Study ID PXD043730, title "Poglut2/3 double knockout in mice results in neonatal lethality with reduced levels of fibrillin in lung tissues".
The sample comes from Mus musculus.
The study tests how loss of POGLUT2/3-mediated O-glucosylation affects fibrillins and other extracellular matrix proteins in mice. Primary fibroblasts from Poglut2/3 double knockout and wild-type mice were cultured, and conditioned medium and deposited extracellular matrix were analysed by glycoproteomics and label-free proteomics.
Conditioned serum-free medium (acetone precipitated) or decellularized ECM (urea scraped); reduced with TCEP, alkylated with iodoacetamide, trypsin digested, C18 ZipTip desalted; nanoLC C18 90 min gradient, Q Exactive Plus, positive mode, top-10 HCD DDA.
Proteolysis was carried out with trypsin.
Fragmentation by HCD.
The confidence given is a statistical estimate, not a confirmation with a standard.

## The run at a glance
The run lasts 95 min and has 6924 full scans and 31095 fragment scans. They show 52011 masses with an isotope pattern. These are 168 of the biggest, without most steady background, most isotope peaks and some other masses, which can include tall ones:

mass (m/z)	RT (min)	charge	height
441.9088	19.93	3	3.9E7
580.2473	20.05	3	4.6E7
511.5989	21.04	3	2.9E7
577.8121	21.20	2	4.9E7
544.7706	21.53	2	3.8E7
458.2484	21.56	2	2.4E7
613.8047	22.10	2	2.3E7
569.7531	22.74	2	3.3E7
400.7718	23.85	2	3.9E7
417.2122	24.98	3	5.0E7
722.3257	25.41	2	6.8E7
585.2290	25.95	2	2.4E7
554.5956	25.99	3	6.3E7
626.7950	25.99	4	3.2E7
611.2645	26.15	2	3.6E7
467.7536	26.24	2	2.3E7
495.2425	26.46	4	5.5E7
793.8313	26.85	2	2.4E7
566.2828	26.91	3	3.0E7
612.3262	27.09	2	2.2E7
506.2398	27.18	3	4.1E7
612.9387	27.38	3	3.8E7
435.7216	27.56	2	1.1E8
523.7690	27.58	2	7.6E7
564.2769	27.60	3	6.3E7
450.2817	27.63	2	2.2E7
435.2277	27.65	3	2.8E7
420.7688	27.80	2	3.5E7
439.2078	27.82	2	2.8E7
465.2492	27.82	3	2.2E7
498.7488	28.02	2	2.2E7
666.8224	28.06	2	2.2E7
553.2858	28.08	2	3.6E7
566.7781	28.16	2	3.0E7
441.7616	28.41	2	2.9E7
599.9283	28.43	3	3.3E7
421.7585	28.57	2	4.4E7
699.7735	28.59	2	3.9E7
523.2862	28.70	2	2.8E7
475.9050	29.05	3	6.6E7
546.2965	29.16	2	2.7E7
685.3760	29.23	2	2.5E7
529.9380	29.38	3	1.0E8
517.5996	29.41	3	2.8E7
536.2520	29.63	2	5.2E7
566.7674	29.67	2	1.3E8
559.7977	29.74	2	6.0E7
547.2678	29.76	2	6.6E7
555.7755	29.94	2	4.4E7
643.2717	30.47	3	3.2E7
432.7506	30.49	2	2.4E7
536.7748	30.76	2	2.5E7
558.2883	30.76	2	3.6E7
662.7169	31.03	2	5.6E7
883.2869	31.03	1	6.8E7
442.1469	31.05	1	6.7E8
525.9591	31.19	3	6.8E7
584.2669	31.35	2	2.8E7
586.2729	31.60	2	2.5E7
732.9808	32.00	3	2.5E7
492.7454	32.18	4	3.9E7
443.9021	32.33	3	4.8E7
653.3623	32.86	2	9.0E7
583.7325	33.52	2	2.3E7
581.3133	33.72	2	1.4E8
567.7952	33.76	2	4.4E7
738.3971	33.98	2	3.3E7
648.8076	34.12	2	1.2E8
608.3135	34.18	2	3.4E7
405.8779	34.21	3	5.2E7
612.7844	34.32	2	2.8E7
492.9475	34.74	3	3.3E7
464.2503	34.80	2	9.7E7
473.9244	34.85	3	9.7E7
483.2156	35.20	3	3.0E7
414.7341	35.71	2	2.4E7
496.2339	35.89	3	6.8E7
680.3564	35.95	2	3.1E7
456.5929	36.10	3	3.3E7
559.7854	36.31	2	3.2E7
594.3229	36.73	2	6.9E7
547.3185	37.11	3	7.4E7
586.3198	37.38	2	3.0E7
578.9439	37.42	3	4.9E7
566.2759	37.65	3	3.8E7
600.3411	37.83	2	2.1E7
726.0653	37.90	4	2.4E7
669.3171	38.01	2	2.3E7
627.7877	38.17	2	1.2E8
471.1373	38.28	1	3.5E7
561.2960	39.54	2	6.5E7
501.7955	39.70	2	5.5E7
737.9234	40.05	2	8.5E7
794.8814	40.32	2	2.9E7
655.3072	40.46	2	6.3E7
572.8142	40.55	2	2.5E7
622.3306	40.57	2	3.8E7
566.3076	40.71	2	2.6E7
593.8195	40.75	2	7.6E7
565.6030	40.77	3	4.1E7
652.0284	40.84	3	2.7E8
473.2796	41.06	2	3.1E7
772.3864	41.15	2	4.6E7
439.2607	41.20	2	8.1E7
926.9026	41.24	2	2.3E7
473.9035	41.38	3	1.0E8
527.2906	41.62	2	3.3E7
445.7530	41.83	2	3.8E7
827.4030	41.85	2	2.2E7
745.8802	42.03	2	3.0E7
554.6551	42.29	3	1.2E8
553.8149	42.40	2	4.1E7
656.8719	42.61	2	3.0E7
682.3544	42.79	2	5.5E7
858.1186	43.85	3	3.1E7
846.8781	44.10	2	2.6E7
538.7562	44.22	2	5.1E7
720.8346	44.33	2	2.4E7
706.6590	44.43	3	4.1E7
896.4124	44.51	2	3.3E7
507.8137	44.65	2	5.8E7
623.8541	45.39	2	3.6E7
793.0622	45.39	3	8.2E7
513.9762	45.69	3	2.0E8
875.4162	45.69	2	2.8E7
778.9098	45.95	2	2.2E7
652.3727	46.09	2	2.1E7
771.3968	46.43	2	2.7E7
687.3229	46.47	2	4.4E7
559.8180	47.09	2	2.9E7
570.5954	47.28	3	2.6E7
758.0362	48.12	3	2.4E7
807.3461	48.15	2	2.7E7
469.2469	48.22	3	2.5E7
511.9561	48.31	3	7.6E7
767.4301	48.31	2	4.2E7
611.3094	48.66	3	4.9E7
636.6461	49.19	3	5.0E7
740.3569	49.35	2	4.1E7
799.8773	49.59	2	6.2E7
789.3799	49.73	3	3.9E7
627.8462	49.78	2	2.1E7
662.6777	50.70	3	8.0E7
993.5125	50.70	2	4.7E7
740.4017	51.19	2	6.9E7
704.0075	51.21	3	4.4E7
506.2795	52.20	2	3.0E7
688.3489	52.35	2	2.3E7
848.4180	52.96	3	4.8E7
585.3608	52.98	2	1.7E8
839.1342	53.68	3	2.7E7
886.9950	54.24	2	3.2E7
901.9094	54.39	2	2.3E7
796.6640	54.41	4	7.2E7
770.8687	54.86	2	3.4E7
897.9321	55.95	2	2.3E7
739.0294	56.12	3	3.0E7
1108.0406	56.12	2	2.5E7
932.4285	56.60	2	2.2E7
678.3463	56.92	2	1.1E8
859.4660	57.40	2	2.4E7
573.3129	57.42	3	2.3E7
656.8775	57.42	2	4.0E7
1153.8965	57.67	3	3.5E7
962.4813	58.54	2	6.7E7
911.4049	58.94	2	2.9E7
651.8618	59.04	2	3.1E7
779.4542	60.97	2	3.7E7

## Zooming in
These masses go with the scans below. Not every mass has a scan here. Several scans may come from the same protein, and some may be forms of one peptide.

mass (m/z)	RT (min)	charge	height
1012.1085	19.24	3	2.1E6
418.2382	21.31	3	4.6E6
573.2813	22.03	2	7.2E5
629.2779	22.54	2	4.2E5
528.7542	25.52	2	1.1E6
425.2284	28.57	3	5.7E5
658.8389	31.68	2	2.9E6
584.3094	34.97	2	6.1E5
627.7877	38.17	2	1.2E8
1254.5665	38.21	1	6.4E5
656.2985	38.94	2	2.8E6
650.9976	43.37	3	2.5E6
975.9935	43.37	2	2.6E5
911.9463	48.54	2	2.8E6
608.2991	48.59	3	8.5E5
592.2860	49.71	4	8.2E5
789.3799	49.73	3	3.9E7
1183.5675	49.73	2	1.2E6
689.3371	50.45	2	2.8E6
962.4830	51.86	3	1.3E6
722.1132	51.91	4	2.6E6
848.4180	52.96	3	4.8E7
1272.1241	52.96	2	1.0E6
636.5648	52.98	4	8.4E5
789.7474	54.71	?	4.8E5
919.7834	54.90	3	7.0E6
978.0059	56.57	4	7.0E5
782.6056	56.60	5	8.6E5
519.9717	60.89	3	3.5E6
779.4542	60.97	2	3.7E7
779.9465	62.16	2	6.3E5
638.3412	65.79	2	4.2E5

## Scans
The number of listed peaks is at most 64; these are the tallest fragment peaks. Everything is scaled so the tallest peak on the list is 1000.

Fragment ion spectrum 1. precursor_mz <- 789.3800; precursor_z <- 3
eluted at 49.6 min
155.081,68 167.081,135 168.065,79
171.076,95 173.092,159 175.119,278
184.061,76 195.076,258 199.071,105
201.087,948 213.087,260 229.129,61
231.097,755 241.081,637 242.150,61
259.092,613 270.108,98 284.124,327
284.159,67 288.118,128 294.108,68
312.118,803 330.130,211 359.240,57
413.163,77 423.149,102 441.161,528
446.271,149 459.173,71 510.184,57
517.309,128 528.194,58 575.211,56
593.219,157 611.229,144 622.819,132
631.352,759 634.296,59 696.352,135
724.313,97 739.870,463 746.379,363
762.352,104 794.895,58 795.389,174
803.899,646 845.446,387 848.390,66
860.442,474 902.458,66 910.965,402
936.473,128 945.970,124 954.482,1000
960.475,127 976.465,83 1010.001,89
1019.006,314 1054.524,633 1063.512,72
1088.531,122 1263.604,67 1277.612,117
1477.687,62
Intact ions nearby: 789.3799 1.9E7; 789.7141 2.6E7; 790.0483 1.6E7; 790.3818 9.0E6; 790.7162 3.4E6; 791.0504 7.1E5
Identified fragments:
175.119 → y1 +R
359.240 → y3 +LA
446.271 → y4 +S
517.309 → y5 +A
631.352 → y6 +N
746.379 → y7 +D
845.446 → y8 +V
960.475 → y9 +D
1088.531 → y10 +Q
622.819 → y11(2+) +R
696.352 → y12(2+) +F
739.870 → y13(2+) +S
803.899 → y14(2+) +Q
860.442 → y15(2+) +L
910.965 → y16(2+) +T
954.482 → y17(2+) +S
1019.006 → y18(2+) +E
1054.524 → y19(2+) +A
259.092 → b2 +EE
330.130 → b3 +A
459.173 → b4 +E
229.129 → y2-17
794.895 → y14-18(2+)
795.389 → y14-17(2+)
902.458 → y16-17(2+)
945.970 → y17-17(2+)
1010.001 → y18-18(2+)
241.081 → b2-18
312.118 → b3-18
441.161 → b4-18
528.194 → b5-18
231.097 → a2
173.092 → internal EA-28
201.087 → internal EA
242.150 → internal LQ
270.108 → internal AES-18
288.118 → internal AES
Best match: EEAESTLQSFRQDVDNASLAR
Match confidence: secure
Source protein: Vimentin (Vim, P20152)

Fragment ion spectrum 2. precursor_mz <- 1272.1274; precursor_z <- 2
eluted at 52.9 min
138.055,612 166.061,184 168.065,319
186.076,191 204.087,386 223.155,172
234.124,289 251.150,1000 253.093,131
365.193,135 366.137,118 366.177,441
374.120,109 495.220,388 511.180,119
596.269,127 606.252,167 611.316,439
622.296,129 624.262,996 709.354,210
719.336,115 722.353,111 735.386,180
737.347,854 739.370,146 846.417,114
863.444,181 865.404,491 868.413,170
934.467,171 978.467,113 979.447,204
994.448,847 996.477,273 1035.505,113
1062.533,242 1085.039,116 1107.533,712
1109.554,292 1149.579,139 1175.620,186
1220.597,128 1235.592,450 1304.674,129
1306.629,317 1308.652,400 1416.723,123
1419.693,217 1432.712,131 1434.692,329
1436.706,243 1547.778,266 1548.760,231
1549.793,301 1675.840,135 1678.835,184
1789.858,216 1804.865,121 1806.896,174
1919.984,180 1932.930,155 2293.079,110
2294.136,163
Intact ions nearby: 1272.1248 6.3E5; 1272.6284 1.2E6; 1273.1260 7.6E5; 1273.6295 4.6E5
Identified fragments:
611.316 → y5
739.370 → y6 +Q
868.413 → y7 +E
996.477 → y8 +Q
1109.554 → y9 +I
1308.652 → y11 +AQ
1436.706 → y12 +Q
1549.793 → y13 +L
1678.835 → y14 +E
1806.896 → y15 +Q
1919.984 → y16 +I
2293.079 → y19 +DEE
251.150 → b2 +LH
366.177 → b3 +D
495.220 → b4 +E
624.262 → b5 +E
737.347 → b6 +I
865.404 → b7 +Q
994.448 → b8 +E
1107.533 → b9 +L
1235.592 → b10 +Q
1306.629 → b11 +A
1434.692 → b12 +Q
1547.778 → b13 +I
1675.840 → b14 +Q
1804.865 → b15 +E
1932.930 → b16 +Q
1035.505 → b17(2+) +H
1085.039 → b18(2+) +V
722.353 → y6-17
978.467 → y8-18
979.447 → y8-17
1220.597 → y10-17
1419.693 → y12-17
1789.858 → y15-17
606.252 → b5-18
719.336 → b6-18
223.155 → a2
596.269 → a5
709.354 → a6
253.093 → internal HD
365.193 → internal QHV
374.120 → internal DEE
511.180 → internal HDEE
Best match: LHDEEIQELQAQIQEQHVQID
Match confidence: secure
Source protein: Vimentin (Vim, P20152)

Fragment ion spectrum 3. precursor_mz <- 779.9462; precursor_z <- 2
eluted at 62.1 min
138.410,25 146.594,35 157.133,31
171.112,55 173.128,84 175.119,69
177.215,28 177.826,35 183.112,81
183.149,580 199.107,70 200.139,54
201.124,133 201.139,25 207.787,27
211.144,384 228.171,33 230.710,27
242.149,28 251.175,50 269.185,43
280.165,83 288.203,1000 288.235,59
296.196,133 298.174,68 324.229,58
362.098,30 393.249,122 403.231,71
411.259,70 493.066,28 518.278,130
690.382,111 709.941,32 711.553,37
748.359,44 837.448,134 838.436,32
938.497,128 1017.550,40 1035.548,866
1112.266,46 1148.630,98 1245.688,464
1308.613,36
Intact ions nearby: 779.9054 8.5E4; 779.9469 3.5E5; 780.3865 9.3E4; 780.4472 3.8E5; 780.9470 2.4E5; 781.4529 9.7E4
Identified fragments:
175.119 → y1 +R
288.203 → y2 +L
403.231 → y3 +N[Deamidated]
690.382 → y6 +SSL
837.448 → y7 +F
938.497 → y8 +T
1035.548 → y9 +P
518.278 → y9(2+)
1148.630 → y10 +L
1245.688 → y11 +P
201.124 → b2 +IS
411.259 → b4 +LP
1017.550 → y9-18
183.112 → b2-18
296.196 → b3-18
393.249 → b4-18
173.128 → a2
171.112 → internal PT-28
183.149 → internal LP-28
199.107 → internal PT
211.144 → internal LP
280.165 → internal SLP-18
298.174 → internal SLP
324.229 → internal LPL
Best match: ISLPLPTFSSLN[Deamidated]LR
Match confidence: secure
Source protein: Vimentin (Vim, P20152)

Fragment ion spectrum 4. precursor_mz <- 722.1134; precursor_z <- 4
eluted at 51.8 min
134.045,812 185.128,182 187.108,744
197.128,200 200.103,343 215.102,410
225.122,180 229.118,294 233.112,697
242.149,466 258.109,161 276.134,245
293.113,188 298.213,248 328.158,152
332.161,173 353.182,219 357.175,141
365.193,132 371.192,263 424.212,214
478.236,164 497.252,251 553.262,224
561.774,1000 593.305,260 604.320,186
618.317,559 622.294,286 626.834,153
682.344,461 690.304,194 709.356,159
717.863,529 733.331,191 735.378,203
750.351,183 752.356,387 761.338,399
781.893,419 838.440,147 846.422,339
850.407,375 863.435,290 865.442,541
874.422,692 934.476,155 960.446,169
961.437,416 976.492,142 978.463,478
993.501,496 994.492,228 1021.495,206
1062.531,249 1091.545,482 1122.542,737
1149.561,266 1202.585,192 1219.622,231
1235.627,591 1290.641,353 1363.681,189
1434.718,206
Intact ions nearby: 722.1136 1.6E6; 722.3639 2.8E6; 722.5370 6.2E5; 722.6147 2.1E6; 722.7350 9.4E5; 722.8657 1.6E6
Identified fragments:
134.045 → y1 +D
233.112 → y2 +V
752.356 → b6
865.442 → b7 +I
993.501 → b8 +Q
497.252 → b8(2+)
1122.542 → b9 +E
561.774 → b9(2+)
1235.627 → b10 +L
618.317 → b10(2+)
1363.681 → b11 +Q
682.344 → b11(2+)
1434.718 → b12 +A
717.863 → b12(2+)
781.893 → b13(2+) +Q
838.440 → b14(2+) +I
215.102 → y2-18
553.262 → b9-17(2+)
709.356 → b12-17(2+)
200.103 → internal QA
229.118 → internal ID
242.149 → internal IQ
258.109 → internal QE
353.182 → internal EIQ-18
357.175 → internal QID
365.193 → internal QHV
371.192 → internal EIQ
Best match: KLHDEEIQELQAQIQEQHVQIDVD
Match confidence: probable
Source protein: Vimentin (Vim, P20152)

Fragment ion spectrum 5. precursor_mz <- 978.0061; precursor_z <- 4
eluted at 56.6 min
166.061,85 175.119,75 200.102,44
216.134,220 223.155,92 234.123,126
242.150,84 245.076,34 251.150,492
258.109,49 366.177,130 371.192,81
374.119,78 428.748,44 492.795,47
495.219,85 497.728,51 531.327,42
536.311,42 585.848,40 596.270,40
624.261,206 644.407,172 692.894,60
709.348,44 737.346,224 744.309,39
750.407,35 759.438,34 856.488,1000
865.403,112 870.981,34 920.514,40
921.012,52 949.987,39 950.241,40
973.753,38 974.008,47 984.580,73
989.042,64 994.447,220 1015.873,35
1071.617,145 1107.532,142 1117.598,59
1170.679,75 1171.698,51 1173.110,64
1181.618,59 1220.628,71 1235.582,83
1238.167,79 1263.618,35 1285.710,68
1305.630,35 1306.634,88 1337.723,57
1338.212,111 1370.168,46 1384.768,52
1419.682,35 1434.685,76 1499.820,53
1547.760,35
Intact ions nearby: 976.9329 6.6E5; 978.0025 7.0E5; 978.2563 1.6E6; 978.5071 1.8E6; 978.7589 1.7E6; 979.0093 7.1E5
Against scan 2, the neutral mass is about 1365.76 Da heavier. Recurring here: scan 2's b6, b7, b8, b9, b10, b11, b12 and b13.
Identified fragments:
175.119 → y1 +R
531.327 → y5
644.407 → y6 +L
759.438 → y7 +D
856.488 → y8 +P
428.748 → y8(2+)
984.580 → y9 +K
492.795 → y9(2+)
1071.617 → y10 +S
536.311 → y10(2+)
1170.679 → y11 +V
585.848 → y11(2+)
1285.710 → y12 +D
1384.768 → y13 +V
692.894 → y13(2+)
1499.820 → y14 +D
750.407 → y14(2+)
870.981 → y16(2+) +QI
920.514 → y17(2+) +V
989.042 → y18(2+) +H
1117.598 → y20(2+) +EQ
1181.618 → y21(2+) +Q
1238.167 → y22(2+) +I
1337.723 → y24(2+) +AQ
251.150 → b2 +LH
366.177 → b3 +D
495.219 → b4 +E
624.261 → b5 +E
737.346 → b6 +I
865.403 → b7 +Q
994.447 → b8 +E
497.728 → b8(2+)
1107.532 → b9 +L
1235.582 → b10 +Q
1306.634 → b11 +A
1434.685 → b12 +Q
1547.760 → b13 +I
1370.168 → b23(2+)
1419.682 → b24(2+) +V
1173.110 → y21-17(2+)
223.155 → a2
596.270 → a5
709.348 → a6
973.753 → prec-17(4+)
200.102 → internal QA
216.134 → internal SK
242.150 → internal IQ
245.076 → internal DE
258.109 → internal QE
371.192 → internal EIQ
374.119 → internal DEE
921.012 → y17(2+) isotope
974.008 → prec-17(4+) isotope
Best match: LHDEEIQELQAQIQEQHVQIDVDVSKPDLTAALR
Match confidence: secure
Source protein: Vimentin (Vim, P20152)

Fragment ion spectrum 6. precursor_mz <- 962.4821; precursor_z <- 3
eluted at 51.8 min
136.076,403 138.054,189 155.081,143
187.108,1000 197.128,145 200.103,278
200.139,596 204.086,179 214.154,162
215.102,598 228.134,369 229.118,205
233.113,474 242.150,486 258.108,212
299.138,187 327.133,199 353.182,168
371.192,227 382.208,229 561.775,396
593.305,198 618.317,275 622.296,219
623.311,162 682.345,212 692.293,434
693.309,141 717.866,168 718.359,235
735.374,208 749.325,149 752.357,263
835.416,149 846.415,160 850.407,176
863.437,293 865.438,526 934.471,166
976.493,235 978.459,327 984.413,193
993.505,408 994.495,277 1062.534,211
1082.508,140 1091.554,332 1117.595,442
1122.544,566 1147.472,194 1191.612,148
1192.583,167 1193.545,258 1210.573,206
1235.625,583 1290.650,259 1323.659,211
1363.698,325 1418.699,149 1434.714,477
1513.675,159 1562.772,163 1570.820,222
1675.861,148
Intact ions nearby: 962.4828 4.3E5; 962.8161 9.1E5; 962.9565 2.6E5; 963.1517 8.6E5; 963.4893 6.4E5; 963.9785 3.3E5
The same neutral mass as scan 4, at another charge and at about the same time. The peaks in common include scan 4's b9(2+), b10, b10(2+), b11, b11(2+), b12, b12(2+) and y2.
Identified fragments:
233.113 → y2 +VD
1082.508 → y9
1210.573 → y10 +Q
1323.659 → y11 +I
623.311 → b5
752.357 → b6 +E
865.438 → b7 +I
993.505 → b8 +Q
1122.544 → b9 +E
561.775 → b9(2+)
1235.625 → b10 +L
618.317 → b10(2+)
1363.698 → b11 +Q
682.345 → b11(2+)
1434.714 → b12 +A
717.866 → b12(2+)
1562.772 → b13 +Q
1675.861 → b14 +I
215.102 → y2-18
1193.545 → y10-17
353.182 → internal EIQ-18
371.192 → internal EIQ
Best match: KLHDEEIQELQAQIQEQHVQIDVD
Match confidence: secure
Source protein: Vimentin (Vim, P20152)

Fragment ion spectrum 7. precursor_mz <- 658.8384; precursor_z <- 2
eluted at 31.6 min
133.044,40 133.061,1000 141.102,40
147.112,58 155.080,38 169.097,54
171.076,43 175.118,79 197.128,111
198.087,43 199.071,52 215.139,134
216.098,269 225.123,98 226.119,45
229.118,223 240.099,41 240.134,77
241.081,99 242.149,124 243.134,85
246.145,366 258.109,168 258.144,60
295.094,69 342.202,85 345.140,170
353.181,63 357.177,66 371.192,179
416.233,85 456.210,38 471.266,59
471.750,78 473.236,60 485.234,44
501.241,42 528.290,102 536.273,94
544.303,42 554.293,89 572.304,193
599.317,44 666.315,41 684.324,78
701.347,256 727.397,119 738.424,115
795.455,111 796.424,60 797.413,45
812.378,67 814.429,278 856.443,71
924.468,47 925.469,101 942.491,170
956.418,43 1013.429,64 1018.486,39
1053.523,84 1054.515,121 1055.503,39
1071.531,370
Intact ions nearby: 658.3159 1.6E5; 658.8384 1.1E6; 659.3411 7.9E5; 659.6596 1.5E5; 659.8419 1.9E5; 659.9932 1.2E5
Identified fragments:
133.061 → y1 +N
246.145 → y2 +L
216.098 → b2 +TN
345.140 → b3 +E
473.236 → b4 +K
572.304 → b5 +V
701.347 → b6 +E
814.429 → b7 +L
942.491 → b8 +Q
471.750 → b8(2+)
1071.531 → b9 +E
536.273 → b9(2+)
229.118 → y2-17
357.177 → y3-18
485.234 → y4-18
198.087 → b2-18
199.071 → b2-17
456.210 → b4-17
554.293 → b5-18
684.324 → b6-17
796.424 → b7-18
925.469 → b8-17
1053.523 → b9-18
1054.515 → b9-17
215.139 → internal EL-28
225.123 → internal EL-18
240.099 → internal QE-18
240.134 → internal EK-18
242.149 → internal LQ
243.134 → internal EL
258.109 → internal QE
258.144 → internal EK
342.202 → internal VEL
353.181 → internal ELQ-18
371.192 → internal ELQ
Best match: TNEKVELQELN
Match confidence: secure
Source protein: Vimentin (Vim, P20152) (or a close relative)

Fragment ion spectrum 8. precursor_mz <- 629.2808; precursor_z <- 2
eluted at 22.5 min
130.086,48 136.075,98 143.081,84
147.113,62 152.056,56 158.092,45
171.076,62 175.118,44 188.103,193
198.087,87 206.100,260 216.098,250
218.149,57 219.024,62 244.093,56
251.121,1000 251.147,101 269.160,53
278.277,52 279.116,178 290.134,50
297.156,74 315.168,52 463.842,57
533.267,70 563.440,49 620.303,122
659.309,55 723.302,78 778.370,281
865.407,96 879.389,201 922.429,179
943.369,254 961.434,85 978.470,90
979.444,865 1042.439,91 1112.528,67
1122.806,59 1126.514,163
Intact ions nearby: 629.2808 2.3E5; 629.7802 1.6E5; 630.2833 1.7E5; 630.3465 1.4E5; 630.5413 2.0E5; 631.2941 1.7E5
Identified fragments:
290.134 → y3 +PSS
533.267 → y5 +SR
620.303 → y6 +S
778.370 → y8 +GT
865.407 → y9 +S
922.429 → y10 +G
979.444 → y11 +G
1126.514 → y12 +F
279.116 → b2 +MF
961.434 → y11-18
251.121 → a2
Best match: MFGGSGTSSRPSS
Match confidence: secure
Source protein: Vimentin (Vim, P20152)

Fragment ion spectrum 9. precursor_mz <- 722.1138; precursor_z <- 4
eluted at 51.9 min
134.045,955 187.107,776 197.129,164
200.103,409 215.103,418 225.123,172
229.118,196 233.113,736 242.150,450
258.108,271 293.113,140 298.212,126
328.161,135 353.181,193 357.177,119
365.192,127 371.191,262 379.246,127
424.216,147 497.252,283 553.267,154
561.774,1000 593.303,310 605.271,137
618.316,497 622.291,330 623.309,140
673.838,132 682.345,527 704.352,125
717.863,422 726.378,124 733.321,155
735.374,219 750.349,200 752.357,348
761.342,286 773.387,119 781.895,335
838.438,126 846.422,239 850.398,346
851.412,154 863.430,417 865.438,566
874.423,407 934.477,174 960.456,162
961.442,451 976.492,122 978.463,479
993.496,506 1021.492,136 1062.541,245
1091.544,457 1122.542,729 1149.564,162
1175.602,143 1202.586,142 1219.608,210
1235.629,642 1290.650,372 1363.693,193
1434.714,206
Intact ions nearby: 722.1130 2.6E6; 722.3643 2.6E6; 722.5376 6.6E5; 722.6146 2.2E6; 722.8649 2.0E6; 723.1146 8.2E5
The same precursor as scan 4 and at about the same time. Recurring here: that scan's b11, b11(2+), b12, b12(2+), b13(2+), b14(2+), y1 and y2.
Identified fragments:
134.045 → y1 +D
233.113 → y2 +V
379.246 → b3 +KLH
623.309 → b5 +DE
752.357 → b6 +E
865.438 → b7 +I
993.496 → b8 +Q
497.252 → b8(2+)
1122.542 → b9 +E
561.774 → b9(2+)
1235.629 → b10 +L
618.316 → b10(2+)
1363.693 → b11 +Q
682.345 → b11(2+)
1434.714 → b12 +A
717.863 → b12(2+)
781.895 → b13(2+) +Q
838.438 → b14(2+) +I
215.103 → y2-18
424.216 → b7-18(2+)
553.267 → b9-17(2+)
673.838 → b11-17(2+)
773.387 → b13-17(2+)
200.103 → internal QA
229.118 → internal ID
242.150 → internal IQ
258.108 → internal QE
328.161 → internal QAQ
353.181 → internal EIQ-18
357.177 → internal QID
365.192 → internal QHV
371.191 → internal EIQ
Best match: KLHDEEIQELQAQIQEQHVQIDVD
Match confidence: secure
Source protein: Vimentin (Vim, P20152)

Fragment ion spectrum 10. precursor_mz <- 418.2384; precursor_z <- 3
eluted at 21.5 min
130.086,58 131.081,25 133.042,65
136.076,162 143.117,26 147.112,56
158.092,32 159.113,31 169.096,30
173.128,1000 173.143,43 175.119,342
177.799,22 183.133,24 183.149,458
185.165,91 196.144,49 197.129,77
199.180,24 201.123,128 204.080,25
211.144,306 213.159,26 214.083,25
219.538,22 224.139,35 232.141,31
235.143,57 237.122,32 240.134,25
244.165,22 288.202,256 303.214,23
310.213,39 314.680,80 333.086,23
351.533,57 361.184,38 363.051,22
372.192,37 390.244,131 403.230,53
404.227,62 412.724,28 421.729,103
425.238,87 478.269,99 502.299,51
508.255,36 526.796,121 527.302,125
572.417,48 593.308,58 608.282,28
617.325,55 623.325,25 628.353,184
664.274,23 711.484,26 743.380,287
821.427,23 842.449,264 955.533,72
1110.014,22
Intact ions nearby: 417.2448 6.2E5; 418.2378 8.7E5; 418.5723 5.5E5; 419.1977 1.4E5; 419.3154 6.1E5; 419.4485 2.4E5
Identified fragments:
175.119 → y1 +R
303.214 → y2 +K
390.244 → y3 +S
527.302 → y4 +H
628.353 → y5 +T
314.680 → y5(2+)
743.380 → y6 +D
372.192 → y6(2+)
842.449 → y7 +V
421.729 → y7(2+)
955.533 → y8 +L
478.269 → y8(2+)
526.796 → y9(2+) +P
351.533 → y9(3+)
201.123 → b2 +SL
158.092 → y1-17
412.724 → y7-18(2+)
173.128 → a2
183.149 → internal LP-28
185.165 → internal LV-28
211.144 → internal LP
213.159 → internal LV
310.213 → internal PLV
425.238 → internal PLVD
Best match: SLPLVDTHSKR
Match confidence: secure
Source protein: Vimentin (Vim, P20152)

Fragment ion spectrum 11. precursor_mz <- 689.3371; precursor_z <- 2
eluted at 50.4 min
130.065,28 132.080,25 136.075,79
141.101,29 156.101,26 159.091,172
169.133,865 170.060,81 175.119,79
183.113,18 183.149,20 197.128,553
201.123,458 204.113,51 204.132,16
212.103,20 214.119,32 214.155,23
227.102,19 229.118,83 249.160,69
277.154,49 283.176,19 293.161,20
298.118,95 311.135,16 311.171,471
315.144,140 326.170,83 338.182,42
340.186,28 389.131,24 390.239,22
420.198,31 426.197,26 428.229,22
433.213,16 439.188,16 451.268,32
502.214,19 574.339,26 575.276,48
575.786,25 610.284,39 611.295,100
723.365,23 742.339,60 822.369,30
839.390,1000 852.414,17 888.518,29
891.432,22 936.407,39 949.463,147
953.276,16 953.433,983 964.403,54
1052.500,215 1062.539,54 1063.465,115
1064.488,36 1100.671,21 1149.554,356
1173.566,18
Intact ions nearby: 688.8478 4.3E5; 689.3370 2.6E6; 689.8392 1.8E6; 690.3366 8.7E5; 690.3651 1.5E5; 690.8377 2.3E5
Identified fragments:
175.119 → y1 +R
338.182 → y2 +Y
451.268 → y3 +I
611.295 → y4 +C[Carbamidomethyl]
742.339 → y5 +M
839.390 → y6 +P
420.198 → y6(2+)
953.433 → y7 +N
1052.500 → y8 +V
1149.554 → y9 +P
575.276 → y9(2+)
229.118 → b2 +DI
326.170 → b3 +P
822.369 → y6-17
936.407 → y7-17
201.123 → a2
169.133 → internal PV-28
197.128 → internal PV
212.103 → internal NP
214.119 → internal VN
249.160 → internal IY-28
277.154 → internal IY
311.171 → internal PVN
389.131 → internal PMC[Carbamidomethyl]
502.214 → internal PMC[Carbamidomethyl]I
136.075 → Imm-Y
Best match: DIPVNPMC[Carbamidomethyl]IYR
Match confidence: secure
Source protein: Antithrombin-III (SERPINC1, P41361, Bos taurus), a common contaminant

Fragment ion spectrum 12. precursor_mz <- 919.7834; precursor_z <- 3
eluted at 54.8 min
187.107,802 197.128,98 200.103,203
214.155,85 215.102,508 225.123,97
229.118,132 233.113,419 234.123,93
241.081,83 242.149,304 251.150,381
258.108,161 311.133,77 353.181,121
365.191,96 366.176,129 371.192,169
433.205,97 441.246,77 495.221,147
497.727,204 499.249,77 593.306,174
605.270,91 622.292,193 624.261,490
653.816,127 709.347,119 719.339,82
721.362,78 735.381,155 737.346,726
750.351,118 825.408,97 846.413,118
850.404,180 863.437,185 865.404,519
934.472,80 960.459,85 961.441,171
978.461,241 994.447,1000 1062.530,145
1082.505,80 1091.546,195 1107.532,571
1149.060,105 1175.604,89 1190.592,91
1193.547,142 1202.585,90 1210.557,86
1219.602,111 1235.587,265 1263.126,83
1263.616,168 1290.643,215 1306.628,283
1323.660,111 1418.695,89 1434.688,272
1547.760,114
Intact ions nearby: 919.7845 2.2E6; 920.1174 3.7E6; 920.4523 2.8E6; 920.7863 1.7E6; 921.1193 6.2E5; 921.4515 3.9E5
Against scan 6, this peptide measures about 128.10 Da lighter. Shared peaks include scan 6's y2, y9, y10 and y11. Moved by the same mass: scan 6's b5 to 495.221 (b4 here), b6 to 624.261 (b5 here), b7 to 737.346 (b6 here), b8 to 865.404 (b7 here), b9 to 994.447 (b8 here).
Identified fragments:
233.113 → y2 +VD
825.408 → y7
1082.505 → y9 +EQ
1210.557 → y10 +Q
1323.660 → y11 +I
251.150 → b2 +LH
366.176 → b3 +D
495.221 → b4 +E
624.261 → b5 +E
737.346 → b6 +I
865.404 → b7 +Q
433.205 → b7(2+)
994.447 → b8 +E
497.727 → b8(2+)
1107.532 → b9 +L
1235.587 → b10 +Q
1306.628 → b11 +A
653.816 → b11(2+)
1434.688 → b12 +Q
1547.760 → b13 +I
1149.060 → b19(2+)
1263.126 → b21(2+) +ID
215.102 → y2-18
1193.547 → y10-17
719.339 → b6-18
709.347 → a6
200.103 → internal QA
214.155 → internal IQ-28
229.118 → internal ID
242.149 → internal IQ
258.108 → internal QE
353.181 → internal EIQ-18
365.191 → internal QHV
371.192 → internal EIQ
441.246 → internal LQAQ
499.249 → internal QELQ
Best match: LHDEEIQELQAQIQEQHVQIDVD
Match confidence: secure
Source protein: Vimentin (Vim, P20152)

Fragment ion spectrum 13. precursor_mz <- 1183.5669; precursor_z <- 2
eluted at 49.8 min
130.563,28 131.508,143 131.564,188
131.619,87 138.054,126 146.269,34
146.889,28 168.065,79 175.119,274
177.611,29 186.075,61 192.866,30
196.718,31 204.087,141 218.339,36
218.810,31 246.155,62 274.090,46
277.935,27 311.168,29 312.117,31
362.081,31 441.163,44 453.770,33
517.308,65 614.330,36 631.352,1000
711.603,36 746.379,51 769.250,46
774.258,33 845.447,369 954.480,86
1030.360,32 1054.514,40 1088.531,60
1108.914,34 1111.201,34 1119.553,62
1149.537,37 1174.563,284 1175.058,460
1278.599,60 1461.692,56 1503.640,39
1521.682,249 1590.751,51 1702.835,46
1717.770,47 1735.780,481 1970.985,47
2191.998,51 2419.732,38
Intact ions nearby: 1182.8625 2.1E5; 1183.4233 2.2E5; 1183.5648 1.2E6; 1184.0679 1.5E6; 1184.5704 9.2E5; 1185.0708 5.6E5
Same neutral mass as scan 1, at another charge and at about the same time. The peaks in common include that scan's y1, y5, y6, y7, y8, y10, y17(2+) and y19(2+).
Identified fragments:
175.119 → y1 +R
246.155 → y2 +A
517.308 → y5 +ASL
631.352 → y6 +N
746.379 → y7 +D
845.447 → y8 +V
1088.531 → y10 +QD
954.480 → y17(2+)
1054.514 → y19(2+) +AE
1278.599 → b11
1521.682 → b13 +QD
1735.780 → b15 +VD
2191.998 → b20
614.330 → y6-17
1702.835 → y15-17
312.117 → b3-18
441.163 → b4-18
1717.770 → b15-18
1174.563 → prec-18(2+)
1175.058 → prec-17(2+)
Best match: EEAESTLQSFRQDVDNASLAR
Match confidence: probable
Source protein: Vimentin (Vim, P20152)

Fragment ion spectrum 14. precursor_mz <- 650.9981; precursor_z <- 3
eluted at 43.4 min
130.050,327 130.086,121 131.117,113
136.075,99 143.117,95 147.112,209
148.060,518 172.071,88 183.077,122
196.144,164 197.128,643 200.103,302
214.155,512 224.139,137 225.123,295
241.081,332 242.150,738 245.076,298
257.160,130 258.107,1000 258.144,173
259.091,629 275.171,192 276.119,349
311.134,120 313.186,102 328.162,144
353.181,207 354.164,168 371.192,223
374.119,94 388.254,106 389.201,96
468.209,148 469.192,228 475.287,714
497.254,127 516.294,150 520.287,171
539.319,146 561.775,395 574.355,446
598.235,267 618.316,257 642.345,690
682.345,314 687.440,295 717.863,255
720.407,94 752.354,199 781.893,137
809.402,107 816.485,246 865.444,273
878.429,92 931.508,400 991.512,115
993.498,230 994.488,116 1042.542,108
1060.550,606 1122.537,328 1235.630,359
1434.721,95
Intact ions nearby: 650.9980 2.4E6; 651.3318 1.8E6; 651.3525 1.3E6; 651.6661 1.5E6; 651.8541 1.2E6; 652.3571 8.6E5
Against scan 6, this peptide measures about 934.45 Da lighter. Recurring here: scan 6's b8, b9, b9(2+), b10, b10(2+), b11(2+), b12 and b12(2+). Shifted by that mass: scan 6's y9 to 148.060 (y1 here), y10 to 276.119 (y2 here), y11 to 389.201 (y3 here).
Identified fragments:
148.060 → y1 +E
276.119 → y2 +Q
389.201 → y3 +I
752.354 → b6
865.444 → b7 +I
993.498 → b8 +Q
497.254 → b8(2+)
1122.537 → b9 +E
561.775 → b9(2+)
1235.630 → b10 +L
618.316 → b10(2+)
682.345 → b11(2+) +Q
1434.721 → b12 +A
717.863 → b12(2+)
781.893 → b13(2+) +Q
130.050 → y1-18
258.107 → y2-18
259.091 → y2-17
371.192 → y3-18
313.186 → internal LQA
328.162 → internal QAQ
374.119 → internal DEE
Best match: KLHDEEIQELQAQIQE
Match confidence: secure
Source protein: Vimentin (Vim, P20152)

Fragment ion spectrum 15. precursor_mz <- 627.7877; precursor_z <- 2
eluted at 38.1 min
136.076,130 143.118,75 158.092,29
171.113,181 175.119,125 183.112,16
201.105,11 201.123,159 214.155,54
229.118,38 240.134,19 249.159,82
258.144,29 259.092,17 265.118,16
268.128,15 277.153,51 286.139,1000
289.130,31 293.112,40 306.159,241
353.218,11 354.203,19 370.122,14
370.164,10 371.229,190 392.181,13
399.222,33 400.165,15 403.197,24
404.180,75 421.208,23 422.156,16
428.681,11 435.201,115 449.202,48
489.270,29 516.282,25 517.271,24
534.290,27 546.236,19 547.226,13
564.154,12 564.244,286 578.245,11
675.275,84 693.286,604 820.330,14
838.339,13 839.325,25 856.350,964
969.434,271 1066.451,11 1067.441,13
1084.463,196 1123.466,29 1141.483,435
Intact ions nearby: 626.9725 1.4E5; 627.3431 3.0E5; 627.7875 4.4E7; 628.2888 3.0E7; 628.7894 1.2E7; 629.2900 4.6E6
Identified fragments:
175.119 → y1 +R
306.159 → y2 +M
435.201 → y3 +E
564.244 → y4 +E
693.286 → y5 +E
856.350 → y6 +Y
428.681 → y6(2+)
969.434 → y7 +L
1084.463 → y8 +D
1141.483 → y9 +G
171.113 → b2 +LG
286.139 → b3 +D
399.222 → b4 +L
158.092 → y1-17
289.130 → y2-17
546.236 → y4-18
675.275 → y5-18
838.339 → y6-18
839.325 → y6-17
1066.451 → y8-18
1067.441 → y8-17
1123.466 → y9-18
268.128 → b3-18
143.118 → a2
258.144 → a3
371.229 → a4
201.123 → internal DL-28
229.118 → internal DL
249.159 → internal LY-28
259.092 → internal EE
265.118 → internal YE-28
277.153 → internal LY
293.112 → internal YE
392.181 → internal DLY
422.156 → internal YEE
449.202 → internal GDLY
136.076 → Imm-Y
Best match: LGDLYEEEMR
Match confidence: secure
Source protein: Vimentin (Vim, P20152)

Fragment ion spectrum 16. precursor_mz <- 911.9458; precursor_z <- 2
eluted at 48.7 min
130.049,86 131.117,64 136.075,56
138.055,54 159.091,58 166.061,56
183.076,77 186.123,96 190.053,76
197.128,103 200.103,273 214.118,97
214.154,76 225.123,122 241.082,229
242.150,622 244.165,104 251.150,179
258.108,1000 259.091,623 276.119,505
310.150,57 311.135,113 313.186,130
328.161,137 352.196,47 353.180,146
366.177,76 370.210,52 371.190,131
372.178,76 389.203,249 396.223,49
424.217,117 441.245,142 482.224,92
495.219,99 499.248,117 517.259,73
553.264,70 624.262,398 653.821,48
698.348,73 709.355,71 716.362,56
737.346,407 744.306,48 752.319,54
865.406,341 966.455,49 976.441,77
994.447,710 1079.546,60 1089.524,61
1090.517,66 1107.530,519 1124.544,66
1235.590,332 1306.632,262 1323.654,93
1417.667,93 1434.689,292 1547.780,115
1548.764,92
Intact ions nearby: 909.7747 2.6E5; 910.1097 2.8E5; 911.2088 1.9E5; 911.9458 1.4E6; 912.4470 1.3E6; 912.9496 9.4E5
Against scan 14, the neutral mass is about 128.10 Da lighter. Recurring here: that scan's y2 and y3. Moved by the same mass: scan 14's b6 to 624.262 (b5 here), b7 to 737.346 (b6 here), b8 to 865.406 (b7 here), b9 to 994.447 (b8 here), b10 to 1107.530 (b9 here).
Identified fragments:
276.119 → y2 +QE
389.203 → y3 +I
517.259 → y4 +Q
716.362 → y6 +QA
251.150 → b2 +LH
366.177 → b3 +D
495.219 → b4 +E
624.262 → b5 +E
737.346 → b6 +I
865.406 → b7 +Q
994.447 → b8 +E
1107.530 → b9 +L
1235.590 → b10 +Q
1306.632 → b11 +A
653.821 → b11(2+)
1434.689 → b12 +Q
1547.780 → b13 +I
130.049 → y1-18
258.108 → y2-18
259.091 → y2-17
371.190 → y3-18
372.178 → y3-17
499.248 → y4-18
698.348 → y6-18
976.441 → b8-18
1089.524 → b9-18
1417.667 → b12-17
709.355 → a6
966.455 → a8
200.103 → internal QA
214.154 → internal IQ-28
242.150 → internal IQ
313.186 → internal LQA
328.161 → internal QAQ
370.210 → internal QIQ
441.245 → internal LQAQ
Best match: LHDEEIQELQAQIQE
Match confidence: secure
Source protein: Vimentin (Vim, P20152)

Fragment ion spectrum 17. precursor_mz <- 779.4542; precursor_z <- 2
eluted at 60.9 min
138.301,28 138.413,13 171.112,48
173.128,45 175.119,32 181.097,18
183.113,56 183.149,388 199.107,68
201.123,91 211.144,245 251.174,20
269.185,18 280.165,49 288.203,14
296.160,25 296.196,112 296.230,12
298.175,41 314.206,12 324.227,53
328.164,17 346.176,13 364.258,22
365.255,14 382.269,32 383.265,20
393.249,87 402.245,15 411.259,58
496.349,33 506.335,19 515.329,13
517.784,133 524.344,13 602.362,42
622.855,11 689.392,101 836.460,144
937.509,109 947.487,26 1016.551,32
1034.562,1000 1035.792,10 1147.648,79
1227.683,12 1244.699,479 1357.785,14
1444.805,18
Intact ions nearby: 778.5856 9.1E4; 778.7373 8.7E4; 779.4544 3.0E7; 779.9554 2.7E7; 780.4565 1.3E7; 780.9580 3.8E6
Against scan 3, this peptide measures about 0.98 Da lighter. Shared peaks include that scan's b2, b4, y1 and y2. Shifted by that mass: scan 3's y3 to 402.245, y6 to 689.392, y7 to 836.460, y8 to 937.509, y9 to 1034.562.
Identified fragments:
175.119 → y1 +R
288.203 → y2 +L
402.245 → y3 +N
515.329 → y4 +L
602.362 → y5 +S
689.392 → y6 +S
836.460 → y7 +F
937.509 → y8 +T
1034.562 → y9 +P
517.784 → y9(2+)
1147.648 → y10 +L
1244.699 → y11 +P
622.855 → y11(2+)
1357.785 → y12 +L
1444.805 → y13 +S
201.123 → b2 +IS
314.206 → b3 +L
411.259 → b4 +P
524.344 → b5 +L
1016.551 → y9-18
1227.683 → y11-17
183.113 → b2-18
296.196 → b3-18
393.249 → b4-18
506.335 → b5-18
173.128 → a2
383.265 → a4
496.349 → a5
171.112 → internal PT-28
181.097 → internal PT-18
183.149 → internal LP-28
199.107 → internal PT
211.144 → internal LP
280.165 → internal SLP-18
298.175 → internal SLP
324.227 → internal LPL
328.164 → internal PTF-18
346.176 → internal PTF
Best match: ISLPLPTFSSLNLR
Match confidence: secure
Source protein: Vimentin (Vim, P20152)

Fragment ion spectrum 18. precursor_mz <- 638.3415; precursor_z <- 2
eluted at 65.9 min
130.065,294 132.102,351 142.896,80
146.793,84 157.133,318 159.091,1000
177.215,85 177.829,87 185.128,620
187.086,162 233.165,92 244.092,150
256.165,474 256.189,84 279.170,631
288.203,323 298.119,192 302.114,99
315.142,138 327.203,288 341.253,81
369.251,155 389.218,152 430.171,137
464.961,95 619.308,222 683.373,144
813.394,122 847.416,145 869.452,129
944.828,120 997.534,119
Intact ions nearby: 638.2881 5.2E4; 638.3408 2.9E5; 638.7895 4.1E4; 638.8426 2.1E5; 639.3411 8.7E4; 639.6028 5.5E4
Identified fragments:
132.102 → y1 +L
279.170 → y2 +F
185.128 → b2 +LA
256.165 → b3 +A
369.251 → b4 +L
683.373 → b7 +ADQ
869.452 → b8 +W
389.218 → y3-18
157.133 → a2
341.253 → a4
244.092 → internal DQ
315.142 → internal QW
327.203 → internal AALA
430.171 → internal DQW
159.091 → Imm-W
Best match: LAALADQWQFL
Match confidence: secure
Source protein: Spectrin alpha chain, non-erythrocytic 1 (Sptan1, P16546)

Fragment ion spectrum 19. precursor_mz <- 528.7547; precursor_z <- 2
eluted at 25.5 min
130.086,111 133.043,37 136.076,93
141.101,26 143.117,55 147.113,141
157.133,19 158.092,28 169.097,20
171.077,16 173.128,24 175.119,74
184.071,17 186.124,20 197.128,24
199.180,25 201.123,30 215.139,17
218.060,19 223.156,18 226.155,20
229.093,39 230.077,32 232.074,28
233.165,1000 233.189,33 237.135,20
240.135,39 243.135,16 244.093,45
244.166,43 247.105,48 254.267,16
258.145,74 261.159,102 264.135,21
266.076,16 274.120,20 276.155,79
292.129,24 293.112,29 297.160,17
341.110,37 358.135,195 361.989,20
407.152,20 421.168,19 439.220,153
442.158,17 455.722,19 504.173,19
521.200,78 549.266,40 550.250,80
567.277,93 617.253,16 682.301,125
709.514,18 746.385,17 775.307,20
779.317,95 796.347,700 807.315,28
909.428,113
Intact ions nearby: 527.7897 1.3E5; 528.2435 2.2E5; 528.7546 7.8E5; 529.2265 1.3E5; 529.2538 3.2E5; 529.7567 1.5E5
Identified fragments:
147.113 → y1 +K
276.155 → y2 +E
439.220 → y3 +Y
567.277 → y4 +Q
682.301 → y5 +D
796.347 → y6 +N
909.428 → y7 +I
261.159 → b2 +FI
130.086 → y1-17
258.145 → y2-18
549.266 → y4-18
550.250 → y4-17
779.317 → y6-17
233.165 → a2
230.077 → internal ND
244.093 → internal DQ
264.135 → internal QY-28
292.129 → internal QY
293.112 → internal YE
358.135 → internal NDQ
421.168 → internal QYE
521.200 → internal NDQY
136.076 → Imm-Y
Best match: FINDQYEK
Match confidence: secure
Source protein: Septin-9 (Septin9, Q80UG5)

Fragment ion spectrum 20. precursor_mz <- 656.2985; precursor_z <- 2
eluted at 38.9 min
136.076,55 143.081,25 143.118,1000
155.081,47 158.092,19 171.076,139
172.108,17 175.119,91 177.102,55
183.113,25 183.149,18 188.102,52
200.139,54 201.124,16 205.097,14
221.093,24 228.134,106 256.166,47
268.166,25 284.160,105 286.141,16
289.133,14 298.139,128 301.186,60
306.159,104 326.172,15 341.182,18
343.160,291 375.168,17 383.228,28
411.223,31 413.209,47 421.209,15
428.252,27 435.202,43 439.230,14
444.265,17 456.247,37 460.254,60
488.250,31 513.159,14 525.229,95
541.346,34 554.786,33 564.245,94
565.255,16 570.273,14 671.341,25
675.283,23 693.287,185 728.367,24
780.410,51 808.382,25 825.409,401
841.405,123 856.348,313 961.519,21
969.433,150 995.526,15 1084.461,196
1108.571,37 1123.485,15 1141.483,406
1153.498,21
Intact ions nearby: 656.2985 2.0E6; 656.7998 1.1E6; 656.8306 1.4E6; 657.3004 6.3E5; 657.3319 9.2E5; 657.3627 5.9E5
Compared with scan 15, this peptide measures about 57.02 Da heavier. Shared peaks include that scan's y2, y3, y4, y5, y6, y7, y8 and y9. Shifted by that mass: scan 15's b2 to 228.134, b3 to 343.160, b4 to 456.247.
Identified fragments:
175.119 → y1 +R
306.159 → y2 +M
435.202 → y3 +E
564.245 → y4 +E
693.287 → y5 +E
856.348 → y6 +Y
969.433 → y7 +L
1084.461 → y8 +D
1141.483 → y9 +G
228.134 → b2 +[Carbamidomethyl]-LG
343.160 → b3 +D
456.247 → b4 +L
158.092 → y1-17
289.133 → y2-17
143.118 → a1
200.139 → a2
428.252 → a4
286.141 → internal GDL
136.076 → Imm-Y
Best match: [Carbamidomethyl]-LGDLYEEEMR
Match confidence: favoured
Source protein: Vimentin (Vim, P20152), if the peptide is right

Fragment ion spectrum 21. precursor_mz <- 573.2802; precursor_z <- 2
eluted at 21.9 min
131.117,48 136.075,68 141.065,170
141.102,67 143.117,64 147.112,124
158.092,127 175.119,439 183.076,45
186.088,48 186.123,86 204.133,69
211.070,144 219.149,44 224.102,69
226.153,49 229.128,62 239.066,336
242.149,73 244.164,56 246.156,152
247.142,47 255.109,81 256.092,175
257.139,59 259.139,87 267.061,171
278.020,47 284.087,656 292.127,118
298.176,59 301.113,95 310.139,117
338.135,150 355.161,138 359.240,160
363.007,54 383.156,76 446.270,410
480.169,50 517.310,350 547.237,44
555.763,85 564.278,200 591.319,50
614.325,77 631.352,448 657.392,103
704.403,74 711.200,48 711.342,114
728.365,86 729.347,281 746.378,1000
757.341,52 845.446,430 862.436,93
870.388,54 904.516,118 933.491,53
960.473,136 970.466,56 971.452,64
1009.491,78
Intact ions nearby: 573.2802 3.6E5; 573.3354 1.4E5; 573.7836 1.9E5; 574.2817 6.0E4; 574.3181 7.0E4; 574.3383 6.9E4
Against scan 1, this peptide measures about 1220.57 Da lighter. Shared peaks include that scan's y1, y3, y4, y5, y6, y7, y8 and y9.
Identified fragments:
175.119 → y1 +R
246.156 → y2 +A
359.240 → y3 +L
446.270 → y4 +S
517.310 → y5 +A
631.352 → y6 +N
746.378 → y7 +D
845.446 → y8 +V
960.473 → y9 +D
186.088 → b1 +[Carbamidomethyl]-Q
301.113 → b2 +D
229.128 → y2-17
614.325 → y6-17
728.365 → y7-18
729.347 → y7-17
284.087 → b2-17
383.156 → b3-17
158.092 → a1
564.278 → prec-18(2+)
Best match: [Carbamidomethyl]-QDVDNASLAR
Match confidence: probable
Source protein: Vimentin (Vim, P20152)

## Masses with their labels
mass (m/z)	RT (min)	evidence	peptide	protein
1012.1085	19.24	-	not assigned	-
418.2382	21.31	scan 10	SLPLVDTHSKR	Vim
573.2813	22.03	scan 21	[Carbamidomethyl]-QDVDNASLAR	Vim
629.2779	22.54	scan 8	MFGGSGTSSRPSS	Vim
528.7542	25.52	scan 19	FINDQYEK	Septin9
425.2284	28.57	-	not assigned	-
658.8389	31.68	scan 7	TNEKVELQELN	Vim (or a close relative)
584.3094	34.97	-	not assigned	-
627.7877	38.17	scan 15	LGDLYEEEMR	Vim
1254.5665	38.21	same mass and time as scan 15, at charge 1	LGDLYEEEMR	Vim
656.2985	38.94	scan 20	[Carbamidomethyl]-LGDLYEEEMR (uncertain)	Vim, if the peptide is right
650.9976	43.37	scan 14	KLHDEEIQELQAQIQE	Vim
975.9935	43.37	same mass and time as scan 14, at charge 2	KLHDEEIQELQAQIQE	Vim
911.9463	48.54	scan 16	LHDEEIQELQAQIQE	Vim
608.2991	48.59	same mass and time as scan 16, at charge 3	LHDEEIQELQAQIQE	Vim
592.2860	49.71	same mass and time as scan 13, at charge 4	EEAESTLQSFRQDVDNASLAR	Vim
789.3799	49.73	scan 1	EEAESTLQSFRQDVDNASLAR	Vim
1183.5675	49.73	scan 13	EEAESTLQSFRQDVDNASLAR	Vim
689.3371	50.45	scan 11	DIPVNPMC[Carbamidomethyl]IYR	SERPINC1 of Bos taurus, a contaminant
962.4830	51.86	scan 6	KLHDEEIQELQAQIQEQHVQIDVD	Vim
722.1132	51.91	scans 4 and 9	KLHDEEIQELQAQIQEQHVQIDVD	Vim
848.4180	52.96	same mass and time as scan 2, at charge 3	LHDEEIQELQAQIQEQHVQID	Vim
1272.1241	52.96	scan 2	LHDEEIQELQAQIQEQHVQID	Vim
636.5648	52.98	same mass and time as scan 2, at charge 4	LHDEEIQELQAQIQEQHVQID	Vim
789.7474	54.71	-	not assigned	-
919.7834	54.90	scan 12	LHDEEIQELQAQIQEQHVQIDVD	Vim
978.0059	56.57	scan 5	LHDEEIQELQAQIQEQHVQIDVDVSKPDLTAALR	Vim
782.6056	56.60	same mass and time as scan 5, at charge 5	LHDEEIQELQAQIQEQHVQIDVDVSKPDLTAALR	Vim
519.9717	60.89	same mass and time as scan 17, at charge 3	ISLPLPTFSSLNLR	Vim
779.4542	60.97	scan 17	ISLPLPTFSSLNLR	Vim
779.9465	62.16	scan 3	ISLPLPTFSSLN[Deamidated]LR	Vim
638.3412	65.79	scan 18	LAALADQWQFL	Sptan1

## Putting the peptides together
- Scans 1, 2, 3, 4, 5, 6, 7, 8, 9, 10, 12, 13, 14, 15, 16, 17 and 21: 13 peptides of Vimentin (Vim, P20152). These scans cover residues 14-26, 101-111, 146-155, 197-217, 236-270, 411-424 and 430-440 of its 466 residues. 1 of the peptides could also come from a close relative. Scan 20 may belong here too.